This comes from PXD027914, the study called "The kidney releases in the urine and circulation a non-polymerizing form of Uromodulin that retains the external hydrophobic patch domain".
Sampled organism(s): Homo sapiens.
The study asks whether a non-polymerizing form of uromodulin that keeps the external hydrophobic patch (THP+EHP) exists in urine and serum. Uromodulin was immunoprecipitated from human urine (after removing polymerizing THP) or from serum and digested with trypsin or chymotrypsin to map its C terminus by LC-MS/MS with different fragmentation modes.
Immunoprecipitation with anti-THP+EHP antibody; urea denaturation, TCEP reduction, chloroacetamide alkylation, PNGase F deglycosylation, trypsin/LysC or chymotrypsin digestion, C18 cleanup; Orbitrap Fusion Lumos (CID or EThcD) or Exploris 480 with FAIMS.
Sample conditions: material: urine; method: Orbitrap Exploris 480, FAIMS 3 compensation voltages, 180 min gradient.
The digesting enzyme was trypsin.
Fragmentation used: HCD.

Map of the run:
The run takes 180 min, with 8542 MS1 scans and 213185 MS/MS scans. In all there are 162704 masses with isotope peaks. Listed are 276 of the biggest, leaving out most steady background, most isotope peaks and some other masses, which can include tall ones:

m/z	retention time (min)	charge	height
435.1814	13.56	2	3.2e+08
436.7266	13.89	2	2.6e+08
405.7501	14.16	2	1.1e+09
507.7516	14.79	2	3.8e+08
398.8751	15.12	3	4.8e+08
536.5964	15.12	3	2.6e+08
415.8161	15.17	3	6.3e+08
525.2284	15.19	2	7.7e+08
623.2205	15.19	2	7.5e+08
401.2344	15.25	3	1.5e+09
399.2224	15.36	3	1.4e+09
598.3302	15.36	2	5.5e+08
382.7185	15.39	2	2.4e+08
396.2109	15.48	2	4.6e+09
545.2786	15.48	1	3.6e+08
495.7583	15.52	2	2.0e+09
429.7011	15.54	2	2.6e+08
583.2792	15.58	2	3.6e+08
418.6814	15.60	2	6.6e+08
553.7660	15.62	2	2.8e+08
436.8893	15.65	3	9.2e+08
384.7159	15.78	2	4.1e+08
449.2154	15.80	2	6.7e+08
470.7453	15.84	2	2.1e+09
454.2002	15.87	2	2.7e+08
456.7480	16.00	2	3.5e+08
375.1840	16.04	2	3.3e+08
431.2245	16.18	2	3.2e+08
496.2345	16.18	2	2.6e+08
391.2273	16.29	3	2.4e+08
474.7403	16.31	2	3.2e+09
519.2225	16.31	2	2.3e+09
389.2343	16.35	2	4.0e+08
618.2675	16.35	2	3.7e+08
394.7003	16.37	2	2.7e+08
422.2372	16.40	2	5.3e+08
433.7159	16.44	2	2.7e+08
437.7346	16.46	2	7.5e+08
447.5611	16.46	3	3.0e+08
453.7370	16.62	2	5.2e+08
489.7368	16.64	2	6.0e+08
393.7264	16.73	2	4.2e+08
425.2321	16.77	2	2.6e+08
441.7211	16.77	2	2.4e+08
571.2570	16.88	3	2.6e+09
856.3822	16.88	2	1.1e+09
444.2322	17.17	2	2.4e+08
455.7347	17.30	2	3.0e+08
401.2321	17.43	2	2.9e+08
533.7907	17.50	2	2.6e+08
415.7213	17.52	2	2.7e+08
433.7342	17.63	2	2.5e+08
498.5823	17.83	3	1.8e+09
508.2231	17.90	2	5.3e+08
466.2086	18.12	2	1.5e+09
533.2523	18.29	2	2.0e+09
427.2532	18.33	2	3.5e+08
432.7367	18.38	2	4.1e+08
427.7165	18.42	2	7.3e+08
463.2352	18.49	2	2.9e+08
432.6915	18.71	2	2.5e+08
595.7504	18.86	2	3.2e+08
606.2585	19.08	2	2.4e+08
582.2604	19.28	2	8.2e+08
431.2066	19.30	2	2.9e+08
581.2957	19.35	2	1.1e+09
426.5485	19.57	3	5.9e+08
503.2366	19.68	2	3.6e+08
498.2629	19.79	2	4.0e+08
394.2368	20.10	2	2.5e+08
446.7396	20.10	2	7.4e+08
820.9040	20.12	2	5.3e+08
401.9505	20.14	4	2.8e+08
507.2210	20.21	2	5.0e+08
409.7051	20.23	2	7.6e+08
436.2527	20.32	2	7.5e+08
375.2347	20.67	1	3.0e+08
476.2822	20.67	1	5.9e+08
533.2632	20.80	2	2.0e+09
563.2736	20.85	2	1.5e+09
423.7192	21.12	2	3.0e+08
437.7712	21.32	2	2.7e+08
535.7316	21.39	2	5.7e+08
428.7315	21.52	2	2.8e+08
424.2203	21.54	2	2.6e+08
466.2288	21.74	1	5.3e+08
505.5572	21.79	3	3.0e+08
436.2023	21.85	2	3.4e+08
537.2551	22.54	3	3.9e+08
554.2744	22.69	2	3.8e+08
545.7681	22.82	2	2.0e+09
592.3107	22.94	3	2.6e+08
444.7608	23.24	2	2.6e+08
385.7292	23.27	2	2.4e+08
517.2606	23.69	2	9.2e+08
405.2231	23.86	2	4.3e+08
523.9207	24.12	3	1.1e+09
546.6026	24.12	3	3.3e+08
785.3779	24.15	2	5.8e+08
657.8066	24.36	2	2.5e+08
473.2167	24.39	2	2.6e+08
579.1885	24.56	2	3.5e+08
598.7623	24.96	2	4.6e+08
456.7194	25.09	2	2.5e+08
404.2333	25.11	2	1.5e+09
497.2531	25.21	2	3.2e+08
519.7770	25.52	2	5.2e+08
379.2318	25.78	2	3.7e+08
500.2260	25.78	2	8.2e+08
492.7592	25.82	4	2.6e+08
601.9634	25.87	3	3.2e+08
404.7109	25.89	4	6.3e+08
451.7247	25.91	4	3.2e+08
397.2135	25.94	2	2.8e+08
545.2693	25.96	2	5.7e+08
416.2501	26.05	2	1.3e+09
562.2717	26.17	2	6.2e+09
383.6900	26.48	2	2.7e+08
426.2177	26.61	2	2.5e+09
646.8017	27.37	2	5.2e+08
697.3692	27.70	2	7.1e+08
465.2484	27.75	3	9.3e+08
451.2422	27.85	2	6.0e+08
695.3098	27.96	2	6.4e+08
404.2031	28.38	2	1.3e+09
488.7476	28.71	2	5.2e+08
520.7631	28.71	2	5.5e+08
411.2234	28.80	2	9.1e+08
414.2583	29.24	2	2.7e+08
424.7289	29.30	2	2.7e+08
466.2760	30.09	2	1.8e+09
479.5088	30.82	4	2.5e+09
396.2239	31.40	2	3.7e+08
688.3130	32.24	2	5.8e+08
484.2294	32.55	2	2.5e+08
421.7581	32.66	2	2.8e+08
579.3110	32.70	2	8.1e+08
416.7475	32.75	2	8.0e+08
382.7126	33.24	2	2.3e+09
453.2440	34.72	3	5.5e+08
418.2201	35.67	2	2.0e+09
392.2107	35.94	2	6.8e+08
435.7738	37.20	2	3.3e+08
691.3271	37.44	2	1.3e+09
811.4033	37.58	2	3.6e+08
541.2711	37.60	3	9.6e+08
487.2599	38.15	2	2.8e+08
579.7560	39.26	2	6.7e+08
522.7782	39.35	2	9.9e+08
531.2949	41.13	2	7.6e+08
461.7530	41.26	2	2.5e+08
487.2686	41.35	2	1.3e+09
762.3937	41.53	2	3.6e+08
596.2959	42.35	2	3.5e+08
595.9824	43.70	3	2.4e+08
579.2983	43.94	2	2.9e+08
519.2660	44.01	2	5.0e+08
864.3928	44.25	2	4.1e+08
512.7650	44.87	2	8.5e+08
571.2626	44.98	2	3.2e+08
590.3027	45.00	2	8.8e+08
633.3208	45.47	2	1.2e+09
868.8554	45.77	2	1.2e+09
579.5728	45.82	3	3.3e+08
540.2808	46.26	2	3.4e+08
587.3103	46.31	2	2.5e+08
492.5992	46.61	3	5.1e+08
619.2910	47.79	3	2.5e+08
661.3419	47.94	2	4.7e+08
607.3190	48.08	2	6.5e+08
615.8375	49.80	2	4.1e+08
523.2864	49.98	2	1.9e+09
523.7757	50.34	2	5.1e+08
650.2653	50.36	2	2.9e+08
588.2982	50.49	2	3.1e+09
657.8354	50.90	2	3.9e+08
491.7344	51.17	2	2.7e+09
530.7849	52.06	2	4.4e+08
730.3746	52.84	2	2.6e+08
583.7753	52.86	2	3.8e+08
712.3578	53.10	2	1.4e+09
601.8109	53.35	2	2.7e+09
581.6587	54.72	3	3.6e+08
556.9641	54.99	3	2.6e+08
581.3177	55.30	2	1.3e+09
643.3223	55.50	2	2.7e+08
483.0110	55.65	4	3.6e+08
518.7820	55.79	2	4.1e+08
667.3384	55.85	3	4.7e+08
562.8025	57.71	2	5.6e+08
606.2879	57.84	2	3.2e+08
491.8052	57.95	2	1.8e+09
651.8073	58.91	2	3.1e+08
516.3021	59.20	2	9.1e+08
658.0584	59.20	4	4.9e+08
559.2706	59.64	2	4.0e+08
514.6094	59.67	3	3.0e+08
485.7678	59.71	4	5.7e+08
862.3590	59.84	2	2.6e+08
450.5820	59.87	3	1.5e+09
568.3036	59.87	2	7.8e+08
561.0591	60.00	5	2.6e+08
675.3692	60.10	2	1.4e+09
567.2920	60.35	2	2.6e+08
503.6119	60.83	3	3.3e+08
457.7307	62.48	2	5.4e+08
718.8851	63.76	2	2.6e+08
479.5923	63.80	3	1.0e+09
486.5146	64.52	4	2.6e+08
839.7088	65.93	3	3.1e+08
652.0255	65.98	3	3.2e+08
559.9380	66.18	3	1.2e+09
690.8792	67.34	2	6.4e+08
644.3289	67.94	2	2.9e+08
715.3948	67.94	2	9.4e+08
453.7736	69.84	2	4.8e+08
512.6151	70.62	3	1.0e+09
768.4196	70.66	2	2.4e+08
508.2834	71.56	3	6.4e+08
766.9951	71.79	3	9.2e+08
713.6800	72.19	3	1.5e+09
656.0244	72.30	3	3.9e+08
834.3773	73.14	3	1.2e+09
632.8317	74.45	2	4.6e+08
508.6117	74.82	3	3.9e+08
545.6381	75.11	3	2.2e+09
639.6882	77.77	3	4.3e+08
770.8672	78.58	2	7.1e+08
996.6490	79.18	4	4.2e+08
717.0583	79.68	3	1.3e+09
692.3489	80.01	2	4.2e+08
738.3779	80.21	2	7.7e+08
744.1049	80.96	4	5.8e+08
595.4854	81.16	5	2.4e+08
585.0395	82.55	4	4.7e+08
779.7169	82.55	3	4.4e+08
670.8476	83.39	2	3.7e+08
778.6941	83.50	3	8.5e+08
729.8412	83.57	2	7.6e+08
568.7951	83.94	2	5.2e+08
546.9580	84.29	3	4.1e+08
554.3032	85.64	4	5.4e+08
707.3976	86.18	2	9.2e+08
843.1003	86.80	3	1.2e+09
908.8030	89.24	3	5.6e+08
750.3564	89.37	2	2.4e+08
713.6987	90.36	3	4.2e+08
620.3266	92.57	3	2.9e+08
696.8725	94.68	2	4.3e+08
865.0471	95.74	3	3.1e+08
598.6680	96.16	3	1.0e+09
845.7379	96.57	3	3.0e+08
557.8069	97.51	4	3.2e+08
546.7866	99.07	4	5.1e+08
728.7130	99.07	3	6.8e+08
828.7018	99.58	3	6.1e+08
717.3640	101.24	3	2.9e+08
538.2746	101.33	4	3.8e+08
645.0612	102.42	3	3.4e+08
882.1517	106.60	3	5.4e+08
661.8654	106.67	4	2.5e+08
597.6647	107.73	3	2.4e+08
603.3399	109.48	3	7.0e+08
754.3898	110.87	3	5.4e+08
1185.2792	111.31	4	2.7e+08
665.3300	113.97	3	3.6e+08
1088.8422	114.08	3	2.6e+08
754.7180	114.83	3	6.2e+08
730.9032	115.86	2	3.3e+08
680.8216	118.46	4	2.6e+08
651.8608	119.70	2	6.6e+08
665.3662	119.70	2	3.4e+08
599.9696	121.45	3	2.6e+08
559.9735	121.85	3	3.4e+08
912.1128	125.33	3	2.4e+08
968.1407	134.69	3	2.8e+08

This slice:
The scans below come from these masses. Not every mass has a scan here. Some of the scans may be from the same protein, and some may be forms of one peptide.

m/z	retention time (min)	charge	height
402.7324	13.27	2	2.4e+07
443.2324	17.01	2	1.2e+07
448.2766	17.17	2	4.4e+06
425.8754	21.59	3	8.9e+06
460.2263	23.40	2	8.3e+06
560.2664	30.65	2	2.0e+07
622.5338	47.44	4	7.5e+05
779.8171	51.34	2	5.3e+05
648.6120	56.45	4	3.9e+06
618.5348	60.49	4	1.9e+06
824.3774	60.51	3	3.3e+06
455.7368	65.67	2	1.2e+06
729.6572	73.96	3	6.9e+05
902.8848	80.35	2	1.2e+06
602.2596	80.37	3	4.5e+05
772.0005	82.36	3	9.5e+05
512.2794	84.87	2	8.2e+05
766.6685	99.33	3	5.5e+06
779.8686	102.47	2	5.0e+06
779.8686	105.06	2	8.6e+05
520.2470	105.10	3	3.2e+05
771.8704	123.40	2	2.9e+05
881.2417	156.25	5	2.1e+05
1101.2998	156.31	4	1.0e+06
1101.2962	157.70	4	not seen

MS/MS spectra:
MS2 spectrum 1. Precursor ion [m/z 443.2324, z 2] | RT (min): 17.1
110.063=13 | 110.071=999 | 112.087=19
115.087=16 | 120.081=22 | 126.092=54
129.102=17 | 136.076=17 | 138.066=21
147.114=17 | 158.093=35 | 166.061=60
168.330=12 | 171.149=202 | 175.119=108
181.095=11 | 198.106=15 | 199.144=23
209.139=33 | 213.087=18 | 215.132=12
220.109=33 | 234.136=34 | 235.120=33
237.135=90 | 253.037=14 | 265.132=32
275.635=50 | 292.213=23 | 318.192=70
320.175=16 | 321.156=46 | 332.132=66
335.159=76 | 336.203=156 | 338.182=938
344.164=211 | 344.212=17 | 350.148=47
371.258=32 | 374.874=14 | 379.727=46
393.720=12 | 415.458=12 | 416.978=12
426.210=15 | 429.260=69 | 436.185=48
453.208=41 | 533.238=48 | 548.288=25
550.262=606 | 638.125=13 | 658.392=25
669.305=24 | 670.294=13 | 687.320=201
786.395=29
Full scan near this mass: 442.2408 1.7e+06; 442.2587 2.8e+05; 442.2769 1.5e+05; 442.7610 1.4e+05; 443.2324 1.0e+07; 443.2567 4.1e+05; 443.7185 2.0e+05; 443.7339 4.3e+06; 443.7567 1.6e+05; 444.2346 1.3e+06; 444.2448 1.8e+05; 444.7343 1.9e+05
Fragment ions:
175.119 y1
338.182 y2
453.208 y3
550.262 y4
275.635 y4 2+
687.320 y5
344.164 y5 2+
786.395 y6
199.144 b2
336.203 b3
548.288 b5
158.093 y1-NH3
321.156 y2-NH3
436.185 y3-NH3
533.238 y4-NH3
669.305 y5-H2O
670.294 y5-NH3
335.159 y5-H2O 2+
318.192 b3-H2O
171.149 a2
209.139 int VH-CO
213.087 int PD
235.120 int HP
237.135 int VH
350.148 int HPD
110.071 imm(H)
112.087 imm(R-NH3)
136.076 imm(Y)
Best candidate: VVHPDYR, near certain

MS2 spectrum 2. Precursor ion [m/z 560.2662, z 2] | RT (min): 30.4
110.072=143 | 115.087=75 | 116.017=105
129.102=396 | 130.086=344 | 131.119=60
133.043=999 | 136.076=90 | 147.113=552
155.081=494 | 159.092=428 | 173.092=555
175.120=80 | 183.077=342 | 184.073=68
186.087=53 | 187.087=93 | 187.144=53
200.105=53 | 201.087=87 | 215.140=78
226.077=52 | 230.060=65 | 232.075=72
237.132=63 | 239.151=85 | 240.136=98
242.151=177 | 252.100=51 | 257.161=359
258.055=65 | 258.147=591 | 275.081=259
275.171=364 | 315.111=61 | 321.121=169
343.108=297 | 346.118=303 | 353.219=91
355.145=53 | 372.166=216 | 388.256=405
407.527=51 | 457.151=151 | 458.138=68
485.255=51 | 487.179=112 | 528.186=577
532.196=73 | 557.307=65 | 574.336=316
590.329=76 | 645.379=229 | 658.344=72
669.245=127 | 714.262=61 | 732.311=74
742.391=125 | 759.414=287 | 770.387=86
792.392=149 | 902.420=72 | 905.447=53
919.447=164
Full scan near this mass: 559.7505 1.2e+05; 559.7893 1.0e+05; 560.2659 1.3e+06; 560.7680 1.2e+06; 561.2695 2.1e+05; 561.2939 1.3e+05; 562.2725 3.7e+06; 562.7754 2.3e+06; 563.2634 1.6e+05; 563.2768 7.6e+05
Fragment ions:
147.113 y1
275.171 y2
388.256 y3
574.336 y4
645.379 y5
759.414 y6
919.447 y7
201.087 b2
129.102 y1-H2O
130.086 y1-NH3
257.161 y2-H2O
258.147 y2-NH3
557.307 y4-NH3
742.391 y6-NH3
902.420 y7-NH3
183.077 b2-H2O
343.108 b3-H2O
457.151 b4-H2O
458.138 b4-NH3
528.186 b5-H2O
714.262 b6-H2O
173.092 a2
186.087 int NA
232.075 int AC(cam)
242.151 int LQ
275.081 int C(cam)N
346.118 int AC(cam)N
372.166 int NAW
532.196 int C(cam)NAW
133.043 imm(C(cam))
159.092 imm(W)
Best candidate: EAC(cam)NAWLQK, near certain

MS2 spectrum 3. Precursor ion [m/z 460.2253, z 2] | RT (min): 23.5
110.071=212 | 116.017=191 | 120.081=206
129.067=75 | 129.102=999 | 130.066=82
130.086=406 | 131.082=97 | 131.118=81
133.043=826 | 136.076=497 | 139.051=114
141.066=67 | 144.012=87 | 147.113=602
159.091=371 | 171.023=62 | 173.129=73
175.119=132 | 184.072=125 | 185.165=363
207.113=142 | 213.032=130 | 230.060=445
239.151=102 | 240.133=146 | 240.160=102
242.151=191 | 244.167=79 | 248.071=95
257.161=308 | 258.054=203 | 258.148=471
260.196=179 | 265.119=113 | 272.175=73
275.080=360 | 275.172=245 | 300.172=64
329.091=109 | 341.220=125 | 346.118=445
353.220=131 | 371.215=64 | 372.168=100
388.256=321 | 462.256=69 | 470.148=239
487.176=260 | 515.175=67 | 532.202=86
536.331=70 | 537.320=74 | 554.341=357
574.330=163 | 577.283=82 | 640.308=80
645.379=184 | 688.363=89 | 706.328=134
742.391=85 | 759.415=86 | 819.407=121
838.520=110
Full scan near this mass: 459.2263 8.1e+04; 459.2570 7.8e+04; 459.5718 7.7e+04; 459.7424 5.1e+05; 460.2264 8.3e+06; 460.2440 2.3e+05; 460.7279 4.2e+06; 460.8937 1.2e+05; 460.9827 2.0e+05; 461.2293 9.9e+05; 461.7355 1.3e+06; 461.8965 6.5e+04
Against scan 2, the neutral mass is about 200.08 Da lighter. Recurring here: scan 2's y1, y2, y3, y4, y5 and y6.
Fragment ions:
147.113 y1
275.172 y2
388.256 y3
574.330 y4
645.379 y5
759.415 y6
275.080 b2
346.118 b3
532.202 b4
129.102 y1-H2O
130.086 y1-NH3
257.161 y2-H2O
258.148 y2-NH3
742.391 y6-NH3
258.054 b2-NH3
329.091 b3-NH3
515.175 b4-NH3
133.043 a1
372.168 int NAW
159.091 imm(W)
Best candidate: C(cam)NAWLQK, near certain

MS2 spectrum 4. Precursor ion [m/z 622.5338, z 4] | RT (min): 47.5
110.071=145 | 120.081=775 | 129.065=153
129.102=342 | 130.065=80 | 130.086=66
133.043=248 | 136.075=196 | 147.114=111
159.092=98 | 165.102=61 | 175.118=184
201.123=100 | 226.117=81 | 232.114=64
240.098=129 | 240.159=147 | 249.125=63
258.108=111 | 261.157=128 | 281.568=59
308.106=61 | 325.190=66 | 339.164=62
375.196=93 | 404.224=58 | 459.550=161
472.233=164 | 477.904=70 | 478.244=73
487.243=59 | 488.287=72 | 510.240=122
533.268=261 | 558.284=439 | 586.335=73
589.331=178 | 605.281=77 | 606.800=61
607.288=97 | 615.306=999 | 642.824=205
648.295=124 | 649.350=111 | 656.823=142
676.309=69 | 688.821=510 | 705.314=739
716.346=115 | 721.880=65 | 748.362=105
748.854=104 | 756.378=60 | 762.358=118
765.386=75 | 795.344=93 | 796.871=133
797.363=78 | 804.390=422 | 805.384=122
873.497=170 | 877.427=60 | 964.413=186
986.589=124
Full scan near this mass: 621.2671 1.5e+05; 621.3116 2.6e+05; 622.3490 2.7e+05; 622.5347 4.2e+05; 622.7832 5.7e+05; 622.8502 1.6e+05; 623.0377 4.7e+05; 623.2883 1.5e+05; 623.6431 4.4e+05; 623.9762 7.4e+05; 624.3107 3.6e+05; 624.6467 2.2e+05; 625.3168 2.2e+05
Fragment ions:
175.118 y1
404.224 y3
533.268 y4
648.295 y5
705.314 y6
804.390 y7
964.413 y8
558.284 b9 2+
615.306 b10 2+
688.821 b11 2+
459.550 b11 3+
762.358 b12 2+
649.350 b5-H2O
308.106 int FC(cam)
120.081 imm(F)
133.043 imm(C(cam))
Best candidate: RQRPEVFSDNM(ox)FC(cam)VGDETQR, near certain

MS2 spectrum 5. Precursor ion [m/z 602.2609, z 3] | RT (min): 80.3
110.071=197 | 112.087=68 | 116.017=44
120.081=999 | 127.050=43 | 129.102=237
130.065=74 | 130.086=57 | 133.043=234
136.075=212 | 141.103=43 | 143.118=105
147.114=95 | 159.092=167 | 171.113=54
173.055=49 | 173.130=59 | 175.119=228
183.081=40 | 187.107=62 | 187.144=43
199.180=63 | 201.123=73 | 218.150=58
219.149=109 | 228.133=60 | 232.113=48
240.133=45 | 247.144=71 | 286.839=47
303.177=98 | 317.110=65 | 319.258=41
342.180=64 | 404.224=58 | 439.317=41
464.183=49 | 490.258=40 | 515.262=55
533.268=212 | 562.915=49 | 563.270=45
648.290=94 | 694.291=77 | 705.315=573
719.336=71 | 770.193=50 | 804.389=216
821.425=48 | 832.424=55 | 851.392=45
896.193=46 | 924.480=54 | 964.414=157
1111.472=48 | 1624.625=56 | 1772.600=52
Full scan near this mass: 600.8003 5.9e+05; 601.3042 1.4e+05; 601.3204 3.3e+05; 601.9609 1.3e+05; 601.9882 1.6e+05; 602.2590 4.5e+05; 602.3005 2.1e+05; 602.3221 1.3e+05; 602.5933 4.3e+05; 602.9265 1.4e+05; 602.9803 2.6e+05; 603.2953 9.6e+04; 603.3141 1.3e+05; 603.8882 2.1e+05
Against scan 4, the neutral mass is about 682.35 Da lighter. Shared peaks include scan 4's y1, y3, y4, y5, y6, y7 and y8.
Fragment ions:
175.119 y1
303.177 y2
404.224 y3
533.268 y4
648.290 y5
705.315 y6
804.389 y7
964.414 y8
1111.472 y9
247.144 b2
694.291 b6
515.262 y4-H2O
219.149 a2
173.055 int GD
317.110 int SDN
112.087 imm(R-NH3)
120.081 imm(F)
133.043 imm(C(cam))
Best candidate: VFSDNMFC(cam)VGDETQR, near certain

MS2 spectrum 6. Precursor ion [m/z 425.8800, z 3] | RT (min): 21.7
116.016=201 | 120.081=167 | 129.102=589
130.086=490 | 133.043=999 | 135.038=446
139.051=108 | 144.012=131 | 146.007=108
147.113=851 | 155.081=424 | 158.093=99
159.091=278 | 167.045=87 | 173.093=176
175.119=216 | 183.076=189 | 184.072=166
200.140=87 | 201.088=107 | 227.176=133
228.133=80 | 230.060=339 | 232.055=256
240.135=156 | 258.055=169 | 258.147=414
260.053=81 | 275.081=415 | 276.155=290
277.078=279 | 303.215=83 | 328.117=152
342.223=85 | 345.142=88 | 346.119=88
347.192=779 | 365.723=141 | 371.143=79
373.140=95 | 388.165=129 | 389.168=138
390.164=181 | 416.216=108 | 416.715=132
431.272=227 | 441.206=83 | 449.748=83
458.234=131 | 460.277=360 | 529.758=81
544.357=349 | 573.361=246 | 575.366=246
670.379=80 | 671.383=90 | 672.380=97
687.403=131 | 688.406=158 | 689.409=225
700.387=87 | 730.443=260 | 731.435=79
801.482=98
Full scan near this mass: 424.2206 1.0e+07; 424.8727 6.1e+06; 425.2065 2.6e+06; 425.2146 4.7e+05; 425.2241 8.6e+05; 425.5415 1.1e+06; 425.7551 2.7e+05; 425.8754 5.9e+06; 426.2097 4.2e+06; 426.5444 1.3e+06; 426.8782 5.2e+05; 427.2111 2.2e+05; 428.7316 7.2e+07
Compared with scan 2, the neutral mass is about 156.10 Da heavier. Recurring here: scan 2's b2. Moved by the same mass: scan 2's y1 to 303.215 (y2 here), y2 to 431.272 (y3 here), y3 to 544.357 (y4 here), y4 to 730.443 (y5 here), y5 to 801.482 (y6 here).
Fragment ions:
175.119 y1
303.215 y2
431.272 y3
544.357 y4
730.443 y5
365.723 y5 2+
801.482 y6
201.088 b2
158.093 y1-NH3
449.748 y7-NH3 2+
529.758 y8-NH3 2+
183.076 b2-H2O
173.093 a2
133.043 imm(C(cam))
159.091 imm(W)
Best candidate: EAC(cam)NAWLQKR, near certain

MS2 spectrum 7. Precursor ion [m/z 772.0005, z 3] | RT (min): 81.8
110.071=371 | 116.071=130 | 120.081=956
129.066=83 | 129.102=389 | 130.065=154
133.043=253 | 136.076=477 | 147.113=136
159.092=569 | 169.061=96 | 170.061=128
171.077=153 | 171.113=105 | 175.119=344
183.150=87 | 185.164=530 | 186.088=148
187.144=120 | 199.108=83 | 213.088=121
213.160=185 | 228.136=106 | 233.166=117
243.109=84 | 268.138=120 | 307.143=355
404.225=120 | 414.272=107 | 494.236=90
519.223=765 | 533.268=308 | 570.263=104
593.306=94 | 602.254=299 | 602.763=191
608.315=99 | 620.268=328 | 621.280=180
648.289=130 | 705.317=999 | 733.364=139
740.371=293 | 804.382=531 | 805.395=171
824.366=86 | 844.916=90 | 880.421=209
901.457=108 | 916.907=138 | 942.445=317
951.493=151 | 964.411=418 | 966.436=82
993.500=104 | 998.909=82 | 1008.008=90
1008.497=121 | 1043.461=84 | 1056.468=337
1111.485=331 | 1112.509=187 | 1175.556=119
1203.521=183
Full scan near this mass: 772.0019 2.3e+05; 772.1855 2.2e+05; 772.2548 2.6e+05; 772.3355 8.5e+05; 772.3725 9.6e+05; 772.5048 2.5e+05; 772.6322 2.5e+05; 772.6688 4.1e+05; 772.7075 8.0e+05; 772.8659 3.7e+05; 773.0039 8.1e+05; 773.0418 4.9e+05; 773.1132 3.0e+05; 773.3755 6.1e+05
Compared with scan 4, the neutral mass is about 173.13 Da lighter. Recurring here: that scan's y1, y3, y4, y5, y6, y7 and y8. Shifted by that mass, divided by the ion's charge: that scan's b11 2+ to 602.254 (b10 2+ here).
Fragment ions:
175.119 y1
404.225 y3
533.268 y4
648.289 y5
705.317 y6
804.382 y7
964.411 y8
1111.485 y9
268.138 b2
494.236 b4
593.306 b5
740.371 b6
942.445 b8
1056.468 b9
1203.521 b10
602.254 b10 2+
120.081 imm(F)
133.043 imm(C(cam))
Best candidate: (pyro)-QRPEVFSDNM(ox)FC(cam)VGDETQR, near certain

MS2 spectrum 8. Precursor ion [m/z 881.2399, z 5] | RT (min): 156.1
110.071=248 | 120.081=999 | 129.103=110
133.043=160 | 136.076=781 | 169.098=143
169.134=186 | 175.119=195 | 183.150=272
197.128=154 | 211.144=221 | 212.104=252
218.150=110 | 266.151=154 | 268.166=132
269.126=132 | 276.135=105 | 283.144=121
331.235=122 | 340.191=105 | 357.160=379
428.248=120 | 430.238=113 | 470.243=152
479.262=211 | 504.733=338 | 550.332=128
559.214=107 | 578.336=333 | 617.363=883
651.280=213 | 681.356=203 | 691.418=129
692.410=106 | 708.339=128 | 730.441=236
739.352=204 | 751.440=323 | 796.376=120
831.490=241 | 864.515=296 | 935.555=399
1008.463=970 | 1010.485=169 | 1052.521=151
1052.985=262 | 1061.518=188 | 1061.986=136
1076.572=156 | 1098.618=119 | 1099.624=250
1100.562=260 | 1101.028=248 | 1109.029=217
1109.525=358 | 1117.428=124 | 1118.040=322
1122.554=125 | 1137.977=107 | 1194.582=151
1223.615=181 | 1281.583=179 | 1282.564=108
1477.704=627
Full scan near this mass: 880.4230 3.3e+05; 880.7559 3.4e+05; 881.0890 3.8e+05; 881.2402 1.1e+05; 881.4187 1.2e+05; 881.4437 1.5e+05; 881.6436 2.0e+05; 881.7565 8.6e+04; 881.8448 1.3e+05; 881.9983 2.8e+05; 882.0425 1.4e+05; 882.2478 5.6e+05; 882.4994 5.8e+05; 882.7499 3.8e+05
Fragment ions:
175.119 y1
681.356 y5
796.376 y6
1008.463 y8
504.733 y8 2+
1281.583 y10
1477.704 y12
739.352 y12 2+
1117.428 b10
559.214 b10 2+
651.280 b12 2+
1118.040 b20 2+
1052.985 b19-NH3 2+
1109.029 b20-H2O 2+
1109.525 b20-NH3 2+
169.134 int PV-CO
183.150 int IP-CO
197.128 int PV
211.144 int IP
212.104 int PN
268.166 int PLG
269.126 int GPN
357.160 int PVC(cam)
470.243 int LPVC(cam)
479.262 int PLGPN
578.336 int PLGPNV
110.071 imm(H)
120.081 imm(F)
133.043 imm(C(cam))
136.076 imm(Y)
Best candidate: QNESHN(deam)FSGDIALLELQHSIPLGPNVLPVC(cam)LPDN(deam)ETLYR, long shot; QN(deam)ESHNFSGDIALLELQHSIPLGPNVLPVC(cam)LPDN(deam)ETLYR, long shot; Q(deam)NESHNFSGDIALLELQHSIPLGPNVLPVC(cam)LPDN(deam)ETLYR, long shot

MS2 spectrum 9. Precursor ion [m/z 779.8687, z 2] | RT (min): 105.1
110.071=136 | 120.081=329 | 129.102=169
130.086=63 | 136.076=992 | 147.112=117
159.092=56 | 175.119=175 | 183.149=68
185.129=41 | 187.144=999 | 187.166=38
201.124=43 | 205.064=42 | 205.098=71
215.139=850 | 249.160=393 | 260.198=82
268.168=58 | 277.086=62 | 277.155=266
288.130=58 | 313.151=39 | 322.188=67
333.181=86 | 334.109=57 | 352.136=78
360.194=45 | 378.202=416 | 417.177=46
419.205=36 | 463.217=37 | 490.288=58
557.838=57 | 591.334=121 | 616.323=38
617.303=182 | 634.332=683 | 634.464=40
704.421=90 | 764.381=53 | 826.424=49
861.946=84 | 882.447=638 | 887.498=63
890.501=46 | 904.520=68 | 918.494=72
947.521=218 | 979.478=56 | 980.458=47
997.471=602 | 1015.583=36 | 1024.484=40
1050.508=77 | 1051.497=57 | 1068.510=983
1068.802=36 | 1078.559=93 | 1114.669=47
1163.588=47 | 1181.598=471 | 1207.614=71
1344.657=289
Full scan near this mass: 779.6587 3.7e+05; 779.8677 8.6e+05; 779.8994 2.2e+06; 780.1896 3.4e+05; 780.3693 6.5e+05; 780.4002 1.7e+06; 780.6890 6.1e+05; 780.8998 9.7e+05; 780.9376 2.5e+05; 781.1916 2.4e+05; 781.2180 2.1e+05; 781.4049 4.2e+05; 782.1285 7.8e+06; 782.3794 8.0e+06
Fragment ions:
147.112 y1
260.198 y2
490.288 y4
591.334 y5
704.421 y6
890.501 y7
947.521 y8
1078.559 y9
1207.614 y10
205.098 b2
352.136 b3
129.102 y1-H2O
130.086 y1-NH3
417.177 b4-CH4SO
120.081 imm(F)
159.092 imm(W)
Best candidate: FGM(ox)EMGWLTTELK, very likely

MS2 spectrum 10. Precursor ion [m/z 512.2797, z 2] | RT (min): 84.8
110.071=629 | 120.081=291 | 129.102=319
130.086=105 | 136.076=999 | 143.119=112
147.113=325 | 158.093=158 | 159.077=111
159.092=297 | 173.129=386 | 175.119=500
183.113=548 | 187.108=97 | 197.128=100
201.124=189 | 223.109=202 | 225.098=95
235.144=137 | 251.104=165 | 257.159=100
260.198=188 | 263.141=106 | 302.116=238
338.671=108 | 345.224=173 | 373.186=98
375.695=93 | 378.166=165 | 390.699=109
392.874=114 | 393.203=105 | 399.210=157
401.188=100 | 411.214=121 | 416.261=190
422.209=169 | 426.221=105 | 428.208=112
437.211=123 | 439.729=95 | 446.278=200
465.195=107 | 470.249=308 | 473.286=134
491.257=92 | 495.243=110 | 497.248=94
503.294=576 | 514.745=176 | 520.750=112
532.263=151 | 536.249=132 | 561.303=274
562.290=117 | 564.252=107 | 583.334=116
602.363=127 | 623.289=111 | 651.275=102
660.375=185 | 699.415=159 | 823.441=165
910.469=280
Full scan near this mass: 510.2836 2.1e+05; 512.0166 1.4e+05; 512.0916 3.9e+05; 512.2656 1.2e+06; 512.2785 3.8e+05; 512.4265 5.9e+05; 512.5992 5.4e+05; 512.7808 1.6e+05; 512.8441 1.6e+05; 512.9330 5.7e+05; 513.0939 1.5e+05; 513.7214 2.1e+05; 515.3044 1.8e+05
Fragment ions:
147.113 y1
260.198 y2
446.278 y3
561.303 y4
660.375 y5
823.441 y6
910.469 y7
201.124 b2
129.102 y1-H2O
130.086 y1-NH3
183.113 b2-H2O
173.129 a2
378.166 int YVD
465.195 int SYVD
136.076 imm(Y)
159.092 imm(W)
Best candidate: LSYVDWIK, near certain

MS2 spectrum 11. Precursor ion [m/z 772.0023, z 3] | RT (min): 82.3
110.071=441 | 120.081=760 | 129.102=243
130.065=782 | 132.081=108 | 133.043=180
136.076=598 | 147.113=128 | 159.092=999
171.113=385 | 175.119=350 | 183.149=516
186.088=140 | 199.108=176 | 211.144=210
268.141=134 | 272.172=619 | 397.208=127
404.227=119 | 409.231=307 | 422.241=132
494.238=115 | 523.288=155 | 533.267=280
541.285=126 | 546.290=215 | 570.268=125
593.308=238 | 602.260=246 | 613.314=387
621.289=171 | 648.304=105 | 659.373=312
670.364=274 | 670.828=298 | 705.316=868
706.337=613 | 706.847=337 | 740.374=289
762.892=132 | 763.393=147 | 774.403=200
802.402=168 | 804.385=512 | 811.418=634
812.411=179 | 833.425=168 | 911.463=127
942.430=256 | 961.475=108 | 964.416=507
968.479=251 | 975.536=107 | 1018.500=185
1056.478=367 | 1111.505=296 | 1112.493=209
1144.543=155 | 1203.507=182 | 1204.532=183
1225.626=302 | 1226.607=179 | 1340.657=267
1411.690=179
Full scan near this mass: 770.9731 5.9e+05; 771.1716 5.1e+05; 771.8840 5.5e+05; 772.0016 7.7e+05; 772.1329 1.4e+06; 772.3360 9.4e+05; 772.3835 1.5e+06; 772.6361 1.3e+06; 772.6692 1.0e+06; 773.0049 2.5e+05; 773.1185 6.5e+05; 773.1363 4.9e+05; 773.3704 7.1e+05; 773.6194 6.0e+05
The same precursor as scan 7. Recurring here: scan 7's b10 2+, y1, y3, y4, y5, y6, y7 and y8.
Fragment ions:
175.119 y1
404.227 y3
533.267 y4
648.304 y5
705.316 y6
804.385 y7
964.416 y8
268.141 b2
494.238 b4
593.308 b5
740.374 b6
942.430 b8
1056.478 b9
1203.507 b10
602.260 b10 2+
120.081 imm(F)
133.043 imm(C(cam))
Best candidate: (pyro)-QRPEVFSDNM(ox)FC(cam)VGDETQR, near certain

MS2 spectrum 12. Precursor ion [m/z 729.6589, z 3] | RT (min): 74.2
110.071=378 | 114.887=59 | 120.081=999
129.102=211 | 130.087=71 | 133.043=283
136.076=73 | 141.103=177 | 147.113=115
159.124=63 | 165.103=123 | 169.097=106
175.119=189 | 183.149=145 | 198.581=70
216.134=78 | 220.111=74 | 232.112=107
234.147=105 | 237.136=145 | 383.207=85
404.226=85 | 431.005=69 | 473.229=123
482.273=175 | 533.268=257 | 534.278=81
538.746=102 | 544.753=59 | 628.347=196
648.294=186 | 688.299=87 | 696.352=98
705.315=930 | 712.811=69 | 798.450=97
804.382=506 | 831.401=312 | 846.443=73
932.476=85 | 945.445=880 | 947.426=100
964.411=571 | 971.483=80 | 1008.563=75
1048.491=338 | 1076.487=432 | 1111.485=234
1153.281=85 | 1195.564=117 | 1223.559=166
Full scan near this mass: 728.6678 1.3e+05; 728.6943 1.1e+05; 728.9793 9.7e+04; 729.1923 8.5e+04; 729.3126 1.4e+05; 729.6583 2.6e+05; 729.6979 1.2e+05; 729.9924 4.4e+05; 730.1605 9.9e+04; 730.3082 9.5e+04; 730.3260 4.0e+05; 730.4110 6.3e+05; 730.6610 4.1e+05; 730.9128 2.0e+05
Against scan 5, this peptide measures about 382.19 Da heavier. The peaks in common include scan 5's y1, y3, y4, y5, y6, y7, y8 and y9. Shifted by that mass: that scan's b6 to 1076.487 (b9 here).
Fragment ions:
175.119 y1
404.226 y3
533.268 y4
648.294 y5
705.315 y6
804.382 y7
964.411 y8
1111.485 y9
383.207 b3
482.273 b4
831.401 b7
945.445 b8
473.229 b8 2+
1076.487 b9
538.746 b9 2+
1223.559 b10
688.299 y6-NH3
237.136 b2-NH3
1048.491 a9
1195.564 a10
120.081 imm(F)
133.043 imm(C(cam))
Best candidate: RPEVFSDNMFC(cam)VGDETQR, near certain

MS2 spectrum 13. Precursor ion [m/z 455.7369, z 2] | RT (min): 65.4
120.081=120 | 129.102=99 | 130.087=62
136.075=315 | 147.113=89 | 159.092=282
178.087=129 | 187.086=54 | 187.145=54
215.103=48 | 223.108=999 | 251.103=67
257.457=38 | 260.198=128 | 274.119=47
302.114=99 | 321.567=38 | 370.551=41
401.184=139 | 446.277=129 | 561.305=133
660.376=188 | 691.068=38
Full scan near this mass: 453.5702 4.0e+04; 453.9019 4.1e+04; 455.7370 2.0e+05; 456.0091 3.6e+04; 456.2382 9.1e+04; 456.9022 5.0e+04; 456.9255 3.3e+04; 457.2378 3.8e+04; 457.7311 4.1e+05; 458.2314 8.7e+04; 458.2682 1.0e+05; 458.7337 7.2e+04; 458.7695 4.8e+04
Against scan 10, the neutral mass is about 113.09 Da lighter. Shared peaks include that scan's y1, y2, y3, y4 and y5.
Fragment ions:
147.113 y1
260.198 y2
446.277 y3
561.305 y4
660.376 y5
251.103 b2
129.102 y1-H2O
130.087 y1-NH3
223.108 a2
215.103 int VD
274.119 int DW-CO
302.114 int DW
401.184 int VDW
136.075 imm(Y)
159.092 imm(W)
Best candidate: SYVDWIK, near certain

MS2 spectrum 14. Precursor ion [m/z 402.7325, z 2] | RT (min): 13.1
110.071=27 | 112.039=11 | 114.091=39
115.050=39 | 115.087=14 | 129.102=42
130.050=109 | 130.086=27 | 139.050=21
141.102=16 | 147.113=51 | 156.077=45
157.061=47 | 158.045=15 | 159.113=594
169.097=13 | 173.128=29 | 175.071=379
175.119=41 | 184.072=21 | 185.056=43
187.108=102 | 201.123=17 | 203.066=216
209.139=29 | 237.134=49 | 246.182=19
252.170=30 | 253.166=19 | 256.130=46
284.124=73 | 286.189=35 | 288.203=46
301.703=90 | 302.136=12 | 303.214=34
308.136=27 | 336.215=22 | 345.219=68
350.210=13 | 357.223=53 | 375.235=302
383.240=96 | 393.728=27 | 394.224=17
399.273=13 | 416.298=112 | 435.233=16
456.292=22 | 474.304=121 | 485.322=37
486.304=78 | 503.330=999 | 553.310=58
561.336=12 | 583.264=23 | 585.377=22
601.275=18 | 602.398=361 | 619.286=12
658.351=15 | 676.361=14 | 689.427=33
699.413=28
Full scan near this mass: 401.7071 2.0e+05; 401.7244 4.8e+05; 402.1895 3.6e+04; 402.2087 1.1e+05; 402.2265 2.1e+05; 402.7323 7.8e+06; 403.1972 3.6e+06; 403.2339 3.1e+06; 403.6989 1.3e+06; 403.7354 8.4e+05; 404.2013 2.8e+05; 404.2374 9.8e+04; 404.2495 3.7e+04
Fragment ions:
147.113 y1
303.214 y2
416.298 y3
503.330 y4
252.170 y4 2+
602.398 y5
301.703 y5 2+
689.427 y6
345.219 y6 2+
203.066 b2
302.136 b3
658.351 b6
129.102 y1-H2O
130.086 y1-NH3
286.189 y2-NH3
399.273 y3-NH3
485.322 y4-H2O
486.304 y4-NH3
585.377 y5-NH3
336.215 y6-H2O 2+
185.056 b2-H2O
284.124 b3-H2O
175.071 a2
393.728 p-H2O 2+
394.224 p-NH3 2+
159.113 int SV-CO
169.097 int SV-H2O
173.128 int SL-CO
187.108 int SV
201.123 int SL
357.223 int SLR
456.292 int VSLR
Best candidate: DSVSLRK, near certain

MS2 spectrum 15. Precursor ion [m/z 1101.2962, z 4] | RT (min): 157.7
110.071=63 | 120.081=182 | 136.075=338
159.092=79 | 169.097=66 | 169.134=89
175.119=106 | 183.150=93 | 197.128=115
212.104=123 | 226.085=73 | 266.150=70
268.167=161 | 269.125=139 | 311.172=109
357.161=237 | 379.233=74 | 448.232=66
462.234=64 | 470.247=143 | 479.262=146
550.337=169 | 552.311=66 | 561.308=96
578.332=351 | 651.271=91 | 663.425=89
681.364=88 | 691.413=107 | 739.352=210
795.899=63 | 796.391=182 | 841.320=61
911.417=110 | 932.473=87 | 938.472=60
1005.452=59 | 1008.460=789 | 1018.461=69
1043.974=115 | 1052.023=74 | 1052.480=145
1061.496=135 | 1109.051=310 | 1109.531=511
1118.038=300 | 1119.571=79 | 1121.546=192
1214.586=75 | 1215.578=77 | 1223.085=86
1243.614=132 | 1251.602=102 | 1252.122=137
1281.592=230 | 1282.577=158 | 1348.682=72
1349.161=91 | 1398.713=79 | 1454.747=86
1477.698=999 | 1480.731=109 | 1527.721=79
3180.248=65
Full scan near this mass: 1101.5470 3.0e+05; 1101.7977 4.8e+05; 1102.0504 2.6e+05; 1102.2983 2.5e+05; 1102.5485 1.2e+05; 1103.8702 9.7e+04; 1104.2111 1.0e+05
Fragment ions:
175.119 y1
552.311 y4
681.364 y5
796.391 y6
911.417 y7
1008.460 y8
1121.546 y9
1281.592 y10
1477.698 y12
739.352 y12 2+
795.899 y13 2+
651.271 b12 2+
1527.721 b14
1061.496 b19 2+
1118.038 b20 2+
1223.085 b22 2+
1251.602 b23 2+
226.085 b2-NH3
841.320 b7-NH3
1052.480 b19-H2O 2+
1109.051 b20-H2O 2+
1109.531 b20-NH3 2+
1214.586 b22-NH3 2+
1454.747 b27-NH3 2+
169.134 int PV-CO
197.128 int PV
212.104 int PN
268.167 int PLG
269.125 int GPN
311.172 int PNV
357.161 int PVC(cam)
470.247 int LPVC(cam)
479.262 int PLGPN
578.332 int PLGPNV
110.071 imm(H)
120.081 imm(F)
136.075 imm(Y)
Best candidate: QNESHN(deam)FSGDIALLELQHSIPLGPNVLPVC(cam)LPDN(deam)ETLYR, toss-up; QN(deam)ESHNFSGDIALLELQHSIPLGPNVLPVC(cam)LPDN(deam)ETLYR, long shot; Q(deam)NESHNFSGDIALLELQHSIPLGPNVLPVC(cam)LPDN(deam)ETLYR, long shot

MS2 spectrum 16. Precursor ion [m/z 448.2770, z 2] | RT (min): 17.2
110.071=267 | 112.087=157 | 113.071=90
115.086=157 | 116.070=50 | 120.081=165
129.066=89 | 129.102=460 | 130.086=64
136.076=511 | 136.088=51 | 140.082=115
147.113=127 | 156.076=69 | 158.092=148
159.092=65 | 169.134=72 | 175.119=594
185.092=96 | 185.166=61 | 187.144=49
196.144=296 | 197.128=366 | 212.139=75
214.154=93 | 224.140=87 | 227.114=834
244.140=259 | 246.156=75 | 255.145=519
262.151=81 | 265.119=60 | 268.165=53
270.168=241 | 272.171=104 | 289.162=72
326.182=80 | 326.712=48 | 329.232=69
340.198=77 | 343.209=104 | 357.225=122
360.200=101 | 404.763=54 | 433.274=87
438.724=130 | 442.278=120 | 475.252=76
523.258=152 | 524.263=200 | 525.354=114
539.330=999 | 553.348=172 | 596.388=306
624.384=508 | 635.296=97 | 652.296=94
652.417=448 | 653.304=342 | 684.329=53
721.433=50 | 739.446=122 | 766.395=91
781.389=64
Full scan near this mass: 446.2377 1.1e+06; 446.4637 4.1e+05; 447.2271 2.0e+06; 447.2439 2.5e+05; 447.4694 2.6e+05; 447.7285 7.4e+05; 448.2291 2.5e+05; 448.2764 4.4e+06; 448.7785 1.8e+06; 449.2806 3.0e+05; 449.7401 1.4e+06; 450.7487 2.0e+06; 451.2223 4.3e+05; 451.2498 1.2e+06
Fragment ions:
175.119 y1
272.171 y2
343.209 y3
442.278 y4
539.330 y5
270.168 y5 2+
652.417 y6
326.712 y6 2+
404.763 y7 2+
244.140 b2
357.225 b3
553.348 b5
624.384 b6
721.433 b7
158.092 y1-NH3
255.145 y2-NH3
326.182 y3-NH3
227.114 b2-NH3
340.198 b3-NH3
329.232 a3
525.354 a5
596.388 a6
169.134 int PV-CO
197.128 int PV
268.165 int PVA
112.087 imm(R-NH3)
Best candidate: SRLPVAPR, near certain

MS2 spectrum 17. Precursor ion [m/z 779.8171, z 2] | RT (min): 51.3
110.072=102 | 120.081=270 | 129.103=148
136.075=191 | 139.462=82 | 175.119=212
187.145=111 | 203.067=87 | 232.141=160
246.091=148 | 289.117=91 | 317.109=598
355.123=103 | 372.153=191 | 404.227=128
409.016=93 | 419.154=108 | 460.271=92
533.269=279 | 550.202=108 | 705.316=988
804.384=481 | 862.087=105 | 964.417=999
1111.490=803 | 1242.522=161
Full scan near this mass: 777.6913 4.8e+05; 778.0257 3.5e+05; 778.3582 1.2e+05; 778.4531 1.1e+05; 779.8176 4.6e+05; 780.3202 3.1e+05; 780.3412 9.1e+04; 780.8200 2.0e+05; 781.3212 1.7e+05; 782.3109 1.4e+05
Relative to scan 5, the neutral mass is about 246.14 Da lighter. The peaks in common include scan 5's y1, y3, y4, y6, y7, y8 and y9.
Fragment ions:
175.119 y1
404.227 y3
533.269 y4
705.316 y6
804.384 y7
964.417 y8
1111.490 y9
1242.522 y10
203.067 b2
317.109 b3
289.117 a3
246.091 int NM
120.081 imm(F)
Best candidate: SDNMFC(cam)VGDETQR, near certain

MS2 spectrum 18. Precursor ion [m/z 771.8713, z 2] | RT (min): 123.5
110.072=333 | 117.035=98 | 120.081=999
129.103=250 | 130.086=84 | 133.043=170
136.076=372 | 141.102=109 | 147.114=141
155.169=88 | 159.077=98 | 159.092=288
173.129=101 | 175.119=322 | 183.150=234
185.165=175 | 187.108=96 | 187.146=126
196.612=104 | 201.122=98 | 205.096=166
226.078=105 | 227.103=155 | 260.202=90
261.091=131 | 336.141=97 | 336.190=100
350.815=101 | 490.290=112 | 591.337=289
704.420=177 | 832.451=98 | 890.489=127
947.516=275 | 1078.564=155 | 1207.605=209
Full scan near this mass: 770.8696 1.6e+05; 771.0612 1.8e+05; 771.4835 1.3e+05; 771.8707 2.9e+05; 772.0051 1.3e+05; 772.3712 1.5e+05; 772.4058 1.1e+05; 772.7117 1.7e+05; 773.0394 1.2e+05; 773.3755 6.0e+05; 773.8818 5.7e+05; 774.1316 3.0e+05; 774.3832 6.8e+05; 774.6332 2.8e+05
Compared with scan 9, the neutral mass is about 15.99 Da lighter. Shared peaks include that scan's y2, y4, y5, y6, y7, y8, y9 and y10. Moved by the same mass: that scan's b3 to 336.141.
Fragment ions:
147.114 y1
260.202 y2
490.290 y4
591.337 y5
704.420 y6
890.489 y7
947.516 y8
1078.564 y9
1207.605 y10
205.096 b2
336.141 b3
129.103 y1-H2O
130.086 y1-NH3
261.091 int ME
120.081 imm(F)
159.092 imm(W)
Best candidate: FGMEMGWLTTELK, near certain

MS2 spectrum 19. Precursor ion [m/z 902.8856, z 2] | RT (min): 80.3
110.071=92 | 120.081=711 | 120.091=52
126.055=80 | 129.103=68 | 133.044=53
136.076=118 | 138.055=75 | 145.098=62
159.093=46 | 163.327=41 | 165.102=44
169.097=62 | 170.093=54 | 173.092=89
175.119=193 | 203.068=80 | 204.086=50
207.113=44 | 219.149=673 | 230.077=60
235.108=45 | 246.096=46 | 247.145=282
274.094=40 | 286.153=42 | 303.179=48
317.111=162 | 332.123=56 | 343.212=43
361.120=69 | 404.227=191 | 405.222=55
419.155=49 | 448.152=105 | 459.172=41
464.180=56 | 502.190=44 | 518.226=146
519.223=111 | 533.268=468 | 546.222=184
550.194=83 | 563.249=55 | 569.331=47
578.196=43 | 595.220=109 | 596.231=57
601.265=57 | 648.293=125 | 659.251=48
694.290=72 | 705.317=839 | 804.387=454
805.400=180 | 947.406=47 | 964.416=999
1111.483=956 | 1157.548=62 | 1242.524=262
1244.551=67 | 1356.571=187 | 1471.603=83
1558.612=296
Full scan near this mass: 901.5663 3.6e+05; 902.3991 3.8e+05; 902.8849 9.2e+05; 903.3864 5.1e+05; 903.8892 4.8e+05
The same neutral mass as scan 5, in a different charge state and at about the same time. The peaks in common include scan 5's y2, y3, y4, y5, y6, y7, y8 and y9.
Fragment ions:
175.119 y1
303.179 y2
404.227 y3
533.268 y4
648.293 y5
705.317 y6
804.387 y7
964.416 y8
1111.483 y9
1242.524 y10
1356.571 y11
1471.603 y12
1558.612 y13
247.145 b2
563.249 b5
694.290 b6
286.153 y2-NH3
546.222 b5-NH3
219.149 a2
203.068 int SD
207.113 int FS-CO
230.077 int DN
235.108 int FS
317.111 int SDN
361.120 int DNM
448.152 int SDNM
464.180 int FSDN
120.081 imm(F)
133.044 imm(C(cam))
Best candidate: VFSDNMFC(cam)VGDETQR, near certain

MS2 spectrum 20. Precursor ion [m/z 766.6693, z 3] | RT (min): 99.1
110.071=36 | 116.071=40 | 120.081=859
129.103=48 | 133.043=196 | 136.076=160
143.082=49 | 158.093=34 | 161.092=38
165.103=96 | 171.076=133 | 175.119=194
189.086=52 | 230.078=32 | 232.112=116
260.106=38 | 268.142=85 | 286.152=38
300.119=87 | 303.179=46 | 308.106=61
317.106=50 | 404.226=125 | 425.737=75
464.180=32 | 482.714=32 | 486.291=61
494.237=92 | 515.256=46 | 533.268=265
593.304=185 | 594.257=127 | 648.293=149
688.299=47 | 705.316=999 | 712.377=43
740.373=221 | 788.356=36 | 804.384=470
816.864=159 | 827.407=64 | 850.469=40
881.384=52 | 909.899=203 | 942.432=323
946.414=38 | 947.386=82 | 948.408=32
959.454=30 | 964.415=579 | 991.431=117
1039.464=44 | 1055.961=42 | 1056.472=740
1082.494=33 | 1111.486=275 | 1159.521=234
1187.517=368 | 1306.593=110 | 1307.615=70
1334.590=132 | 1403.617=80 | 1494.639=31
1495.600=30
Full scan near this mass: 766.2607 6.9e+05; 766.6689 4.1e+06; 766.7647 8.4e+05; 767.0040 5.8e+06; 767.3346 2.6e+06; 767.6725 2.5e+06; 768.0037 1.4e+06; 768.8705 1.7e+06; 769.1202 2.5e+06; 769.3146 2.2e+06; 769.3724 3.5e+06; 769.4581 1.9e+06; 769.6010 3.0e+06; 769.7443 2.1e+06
Relative to scan 7, this peptide measures about 15.99 Da lighter. The peaks in common include that scan's y1, y3, y4, y5, y6, y7, y8 and y9. Shifted by that mass, divided by the ion's charge: scan 7's b10 to 1187.517, b10 2+ to 594.257.
Fragment ions:
175.119 y1
303.179 y2
404.226 y3
533.268 y4
648.293 y5
705.316 y6
804.384 y7
964.415 y8
482.714 y8 2+
1111.486 y9
268.142 b2
494.237 b4
593.304 b5
740.373 b6
827.407 b7
942.432 b8
1056.472 b9
1187.517 b10
594.257 b10 2+
1334.590 b11
158.093 y1-NH3
286.152 y2-NH3
515.256 y4-H2O
946.414 y8-H2O
947.386 y8-NH3
712.377 a6
1159.521 a10
1306.593 a11
230.078 int DN
232.112 int C(cam)V-CO
260.106 int C(cam)V
308.106 int FC(cam)
464.180 int FSDN
120.081 imm(F)
133.043 imm(C(cam))
Best candidate: (pyro)-QRPEVFSDNMFC(cam)VGDETQR, near certain

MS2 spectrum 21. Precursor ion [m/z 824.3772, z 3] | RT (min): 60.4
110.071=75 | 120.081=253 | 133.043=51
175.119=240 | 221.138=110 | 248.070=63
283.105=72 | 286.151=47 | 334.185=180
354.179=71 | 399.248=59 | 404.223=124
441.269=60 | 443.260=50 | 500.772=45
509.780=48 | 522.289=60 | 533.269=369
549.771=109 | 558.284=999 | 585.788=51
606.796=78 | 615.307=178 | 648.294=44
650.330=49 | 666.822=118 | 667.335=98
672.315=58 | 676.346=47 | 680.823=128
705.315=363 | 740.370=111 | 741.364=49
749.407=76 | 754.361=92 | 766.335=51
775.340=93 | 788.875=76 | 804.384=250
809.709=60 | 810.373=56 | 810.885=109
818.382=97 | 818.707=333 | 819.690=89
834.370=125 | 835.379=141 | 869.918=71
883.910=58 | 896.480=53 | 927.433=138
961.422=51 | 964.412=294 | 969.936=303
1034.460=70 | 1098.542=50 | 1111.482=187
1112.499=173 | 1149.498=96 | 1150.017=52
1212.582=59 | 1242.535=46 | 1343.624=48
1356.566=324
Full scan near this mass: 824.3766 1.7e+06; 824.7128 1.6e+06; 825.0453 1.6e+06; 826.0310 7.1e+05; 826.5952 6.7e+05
Relative to scan 4, the neutral mass is about 16.00 Da lighter. Recurring here: that scan's b10 2+, y1, y3, y4, y5, y6, y7 and y8. Shifted by that mass, divided by the ion's charge: scan 4's b11 2+ to 680.823, b12 2+ to 754.361.
Fragment ions:
175.119 y1
404.223 y3
533.269 y4
648.294 y5
705.315 y6
804.384 y7
964.412 y8
1111.482 y9
1242.535 y10
1356.566 y11
441.269 b3
221.138 b3 2+
334.185 b5 2+
500.772 b8 2+
558.284 b9 2+
615.307 b10 2+
680.823 b11 2+
754.361 b12 2+
834.370 b13 2+
883.910 b14 2+
969.936 b16 2+
1034.460 b17 2+
286.151 y2-NH3
1149.498 y19-NH3 2+
650.330 b5-NH3
749.407 b6-NH3
896.480 b7-NH3
1098.542 b9-NH3
549.771 b9-NH3 2+
1212.582 b10-NH3
606.796 b10-NH3 2+
1343.624 b11-NH3
672.315 b11-NH3 2+
961.422 b16-NH3 2+
818.382 p-H2O 3+
818.707 p-NH3 3+
120.081 imm(F)
133.043 imm(C(cam))
Best candidate: RQRPEVFSDNMFC(cam)VGDETQR, near certain

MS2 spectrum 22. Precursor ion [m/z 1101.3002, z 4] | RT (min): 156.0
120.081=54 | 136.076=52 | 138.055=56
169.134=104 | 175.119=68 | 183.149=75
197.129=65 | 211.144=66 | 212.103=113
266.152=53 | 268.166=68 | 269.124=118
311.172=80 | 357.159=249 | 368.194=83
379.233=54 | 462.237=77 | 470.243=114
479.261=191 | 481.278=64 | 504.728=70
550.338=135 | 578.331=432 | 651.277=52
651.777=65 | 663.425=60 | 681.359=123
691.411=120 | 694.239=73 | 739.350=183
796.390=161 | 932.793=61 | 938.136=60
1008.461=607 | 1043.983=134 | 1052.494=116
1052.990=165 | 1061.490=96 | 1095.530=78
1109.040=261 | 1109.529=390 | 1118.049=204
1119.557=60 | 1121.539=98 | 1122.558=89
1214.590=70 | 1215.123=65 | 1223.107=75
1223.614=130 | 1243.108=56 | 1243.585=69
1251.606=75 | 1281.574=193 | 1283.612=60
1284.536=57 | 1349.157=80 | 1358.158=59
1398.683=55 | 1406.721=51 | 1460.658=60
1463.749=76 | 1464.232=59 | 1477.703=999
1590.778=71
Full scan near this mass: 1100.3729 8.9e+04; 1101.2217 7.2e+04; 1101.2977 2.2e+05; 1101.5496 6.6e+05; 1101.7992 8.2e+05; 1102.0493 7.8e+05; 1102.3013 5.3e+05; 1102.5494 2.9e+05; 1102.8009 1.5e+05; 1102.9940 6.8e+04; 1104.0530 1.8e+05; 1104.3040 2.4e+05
Fragment ions:
175.119 y1
681.359 y5
796.390 y6
1008.461 y8
504.728 y8 2+
1121.539 y9
1281.574 y10
1477.703 y12
739.350 y12 2+
1590.778 y13
651.277 b12 2+
1061.490 b19 2+
1118.049 b20 2+
1223.107 b22 2+
1251.606 b23 2+
1406.721 b26 2+
938.136 b26 3+
1460.658 y12-NH3
694.239 b6-NH3
1284.536 b12-NH3
1052.494 b19-H2O 2+
1052.990 b19-NH3 2+
1109.040 b20-H2O 2+
1109.529 b20-NH3 2+
1214.590 b22-NH3 2+
1243.108 b23-NH3 2+
169.134 int PV-CO
183.149 int IP-CO
197.129 int PV
211.144 int IP
212.103 int PN
268.166 int PLG
269.124 int GPN
311.172 int PNV
357.159 int PVC(cam)
368.194 int GPNV
470.243 int LPVC(cam)
479.261 int PLGPN
578.331 int PLGPNV
120.081 imm(F)
136.076 imm(Y)
651.777 b12 2+ isotope
1223.614 b22 2+ isotope
Best candidate: QN(deam)ESHNFSGDIALLELQHSIPLGPNVLPVC(cam)LPDN(deam)ETLYR, toss-up; QNESHN(deam)FSGDIALLELQHSIPLGPNVLPVC(cam)LPDN(deam)ETLYR, long shot; Q(deam)NESHNFSGDIALLELQHSIPLGPNVLPVC(cam)LPDN(deam)ETLYR, long shot

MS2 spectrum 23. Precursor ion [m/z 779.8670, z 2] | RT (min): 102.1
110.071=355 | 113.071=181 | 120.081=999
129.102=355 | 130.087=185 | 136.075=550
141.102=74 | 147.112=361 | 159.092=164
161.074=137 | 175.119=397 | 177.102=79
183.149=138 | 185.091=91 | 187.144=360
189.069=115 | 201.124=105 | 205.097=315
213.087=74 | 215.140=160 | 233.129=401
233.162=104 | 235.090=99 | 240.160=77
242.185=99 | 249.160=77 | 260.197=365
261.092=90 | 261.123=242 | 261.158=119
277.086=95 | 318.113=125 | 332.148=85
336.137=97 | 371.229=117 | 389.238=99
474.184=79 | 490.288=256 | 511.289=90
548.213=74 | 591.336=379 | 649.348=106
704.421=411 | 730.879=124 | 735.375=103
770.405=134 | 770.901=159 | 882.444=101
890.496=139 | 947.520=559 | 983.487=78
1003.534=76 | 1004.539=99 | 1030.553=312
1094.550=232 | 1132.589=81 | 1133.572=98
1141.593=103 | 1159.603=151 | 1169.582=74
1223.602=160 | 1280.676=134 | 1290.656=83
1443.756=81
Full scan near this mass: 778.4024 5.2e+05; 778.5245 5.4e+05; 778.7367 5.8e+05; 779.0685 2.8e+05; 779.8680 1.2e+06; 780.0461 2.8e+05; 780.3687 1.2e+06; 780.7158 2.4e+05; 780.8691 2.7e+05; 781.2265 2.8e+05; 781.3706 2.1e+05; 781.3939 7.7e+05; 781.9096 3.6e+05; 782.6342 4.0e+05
Same precursor as scan 9, but 3 min earlier. A modification may sit on another residue here, which would move the fragments between the two sites. The peaks in common include that scan's b2, y1, y2, y4, y5, y6, y7 and y8.
Fragment ions:
147.112 y1
260.197 y2
389.238 y3
490.288 y4
591.336 y5
704.421 y6
890.496 y7
947.520 y8
1094.550 y9
1223.602 y10
205.097 b2
336.137 b3
129.102 y1-H2O
130.087 y1-NH3
242.185 y2-H2O
371.229 y3-H2O
1030.553 y9-CH4SO
1159.603 y10-CH4SO
548.213 b5-CH4SO
177.102 a2
161.074 int GM-CO
187.144 int LT-CO
189.069 int GM
215.140 int LT
261.092 int ME
277.086 int EM(ox)
318.113 int GME
120.081 imm(F)
159.092 imm(W)
Best candidate: FGMEM(ox)GWLTTELK, near certain

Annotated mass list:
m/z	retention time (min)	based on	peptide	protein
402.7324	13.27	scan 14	DSVSLRK	C1RL
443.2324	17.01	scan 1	VVHPDYR	C1RL
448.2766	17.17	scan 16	SRLPVAPR	C1RL
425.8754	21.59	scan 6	EAC(cam)NAWLQKR	C1RL
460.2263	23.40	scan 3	C(cam)NAWLQK	C1RL
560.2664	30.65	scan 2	EAC(cam)NAWLQK	C1RL
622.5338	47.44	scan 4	RQRPEVFSDNM(ox)FC(cam)VGDETQR	C1RL
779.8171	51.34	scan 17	SDNMFC(cam)VGDETQR	C1RL
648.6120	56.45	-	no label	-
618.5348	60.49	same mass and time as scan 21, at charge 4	RQRPEVFSDNMFC(cam)VGDETQR	C1RL
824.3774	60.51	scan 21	RQRPEVFSDNMFC(cam)VGDETQR	C1RL
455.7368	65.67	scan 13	SYVDWIK	C1RL
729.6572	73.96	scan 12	RPEVFSDNMFC(cam)VGDETQR	C1RL
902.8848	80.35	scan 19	VFSDNMFC(cam)VGDETQR	C1RL
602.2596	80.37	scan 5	VFSDNMFC(cam)VGDETQR	C1RL
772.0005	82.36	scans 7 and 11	(pyro)-QRPEVFSDNM(ox)FC(cam)VGDETQR	C1RL
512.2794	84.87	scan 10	LSYVDWIK	C1RL
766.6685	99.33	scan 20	(pyro)-QRPEVFSDNMFC(cam)VGDETQR	C1RL
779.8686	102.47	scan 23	FGMEM(ox)GWLTTELK	C1RL
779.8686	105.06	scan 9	FGM(ox)EMGWLTTELK	C1RL
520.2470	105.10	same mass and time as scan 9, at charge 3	FGM(ox)EMGWLTTELK	C1RL
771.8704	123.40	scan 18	FGMEMGWLTTELK	C1RL
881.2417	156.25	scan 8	QNESHN(deam)FSGDIALLELQHSIPLGPNVLPVC(cam)LPDN(deam)ETLYR (only a guess)	C1RL, if the peptide is right
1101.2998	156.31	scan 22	QN(deam)ESHNFSGDIALLELQHSIPLGPNVLPVC(cam)LPDN(deam)ETLYR (site uncertain)	C1RL
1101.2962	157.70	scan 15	QNESHN(deam)FSGDIALLELQHSIPLGPNVLPVC(cam)LPDN(deam)ETLYR (site uncertain)	C1RL

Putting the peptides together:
- Scans 1, 2, 3, 4, 5, 6, 7, 9, 10, 11, 12, 13, 14, 15, 16, 17, 18, 19, 20, 21, 22 and 23: 15 peptides of Complement C1r subcomponent-like protein (C1RL, Q9NZP8). These scans cover residues 289-295, 323-368, 378-390, 392-428 and 473-480 of its 487 residues. Scan 8 may belong here too.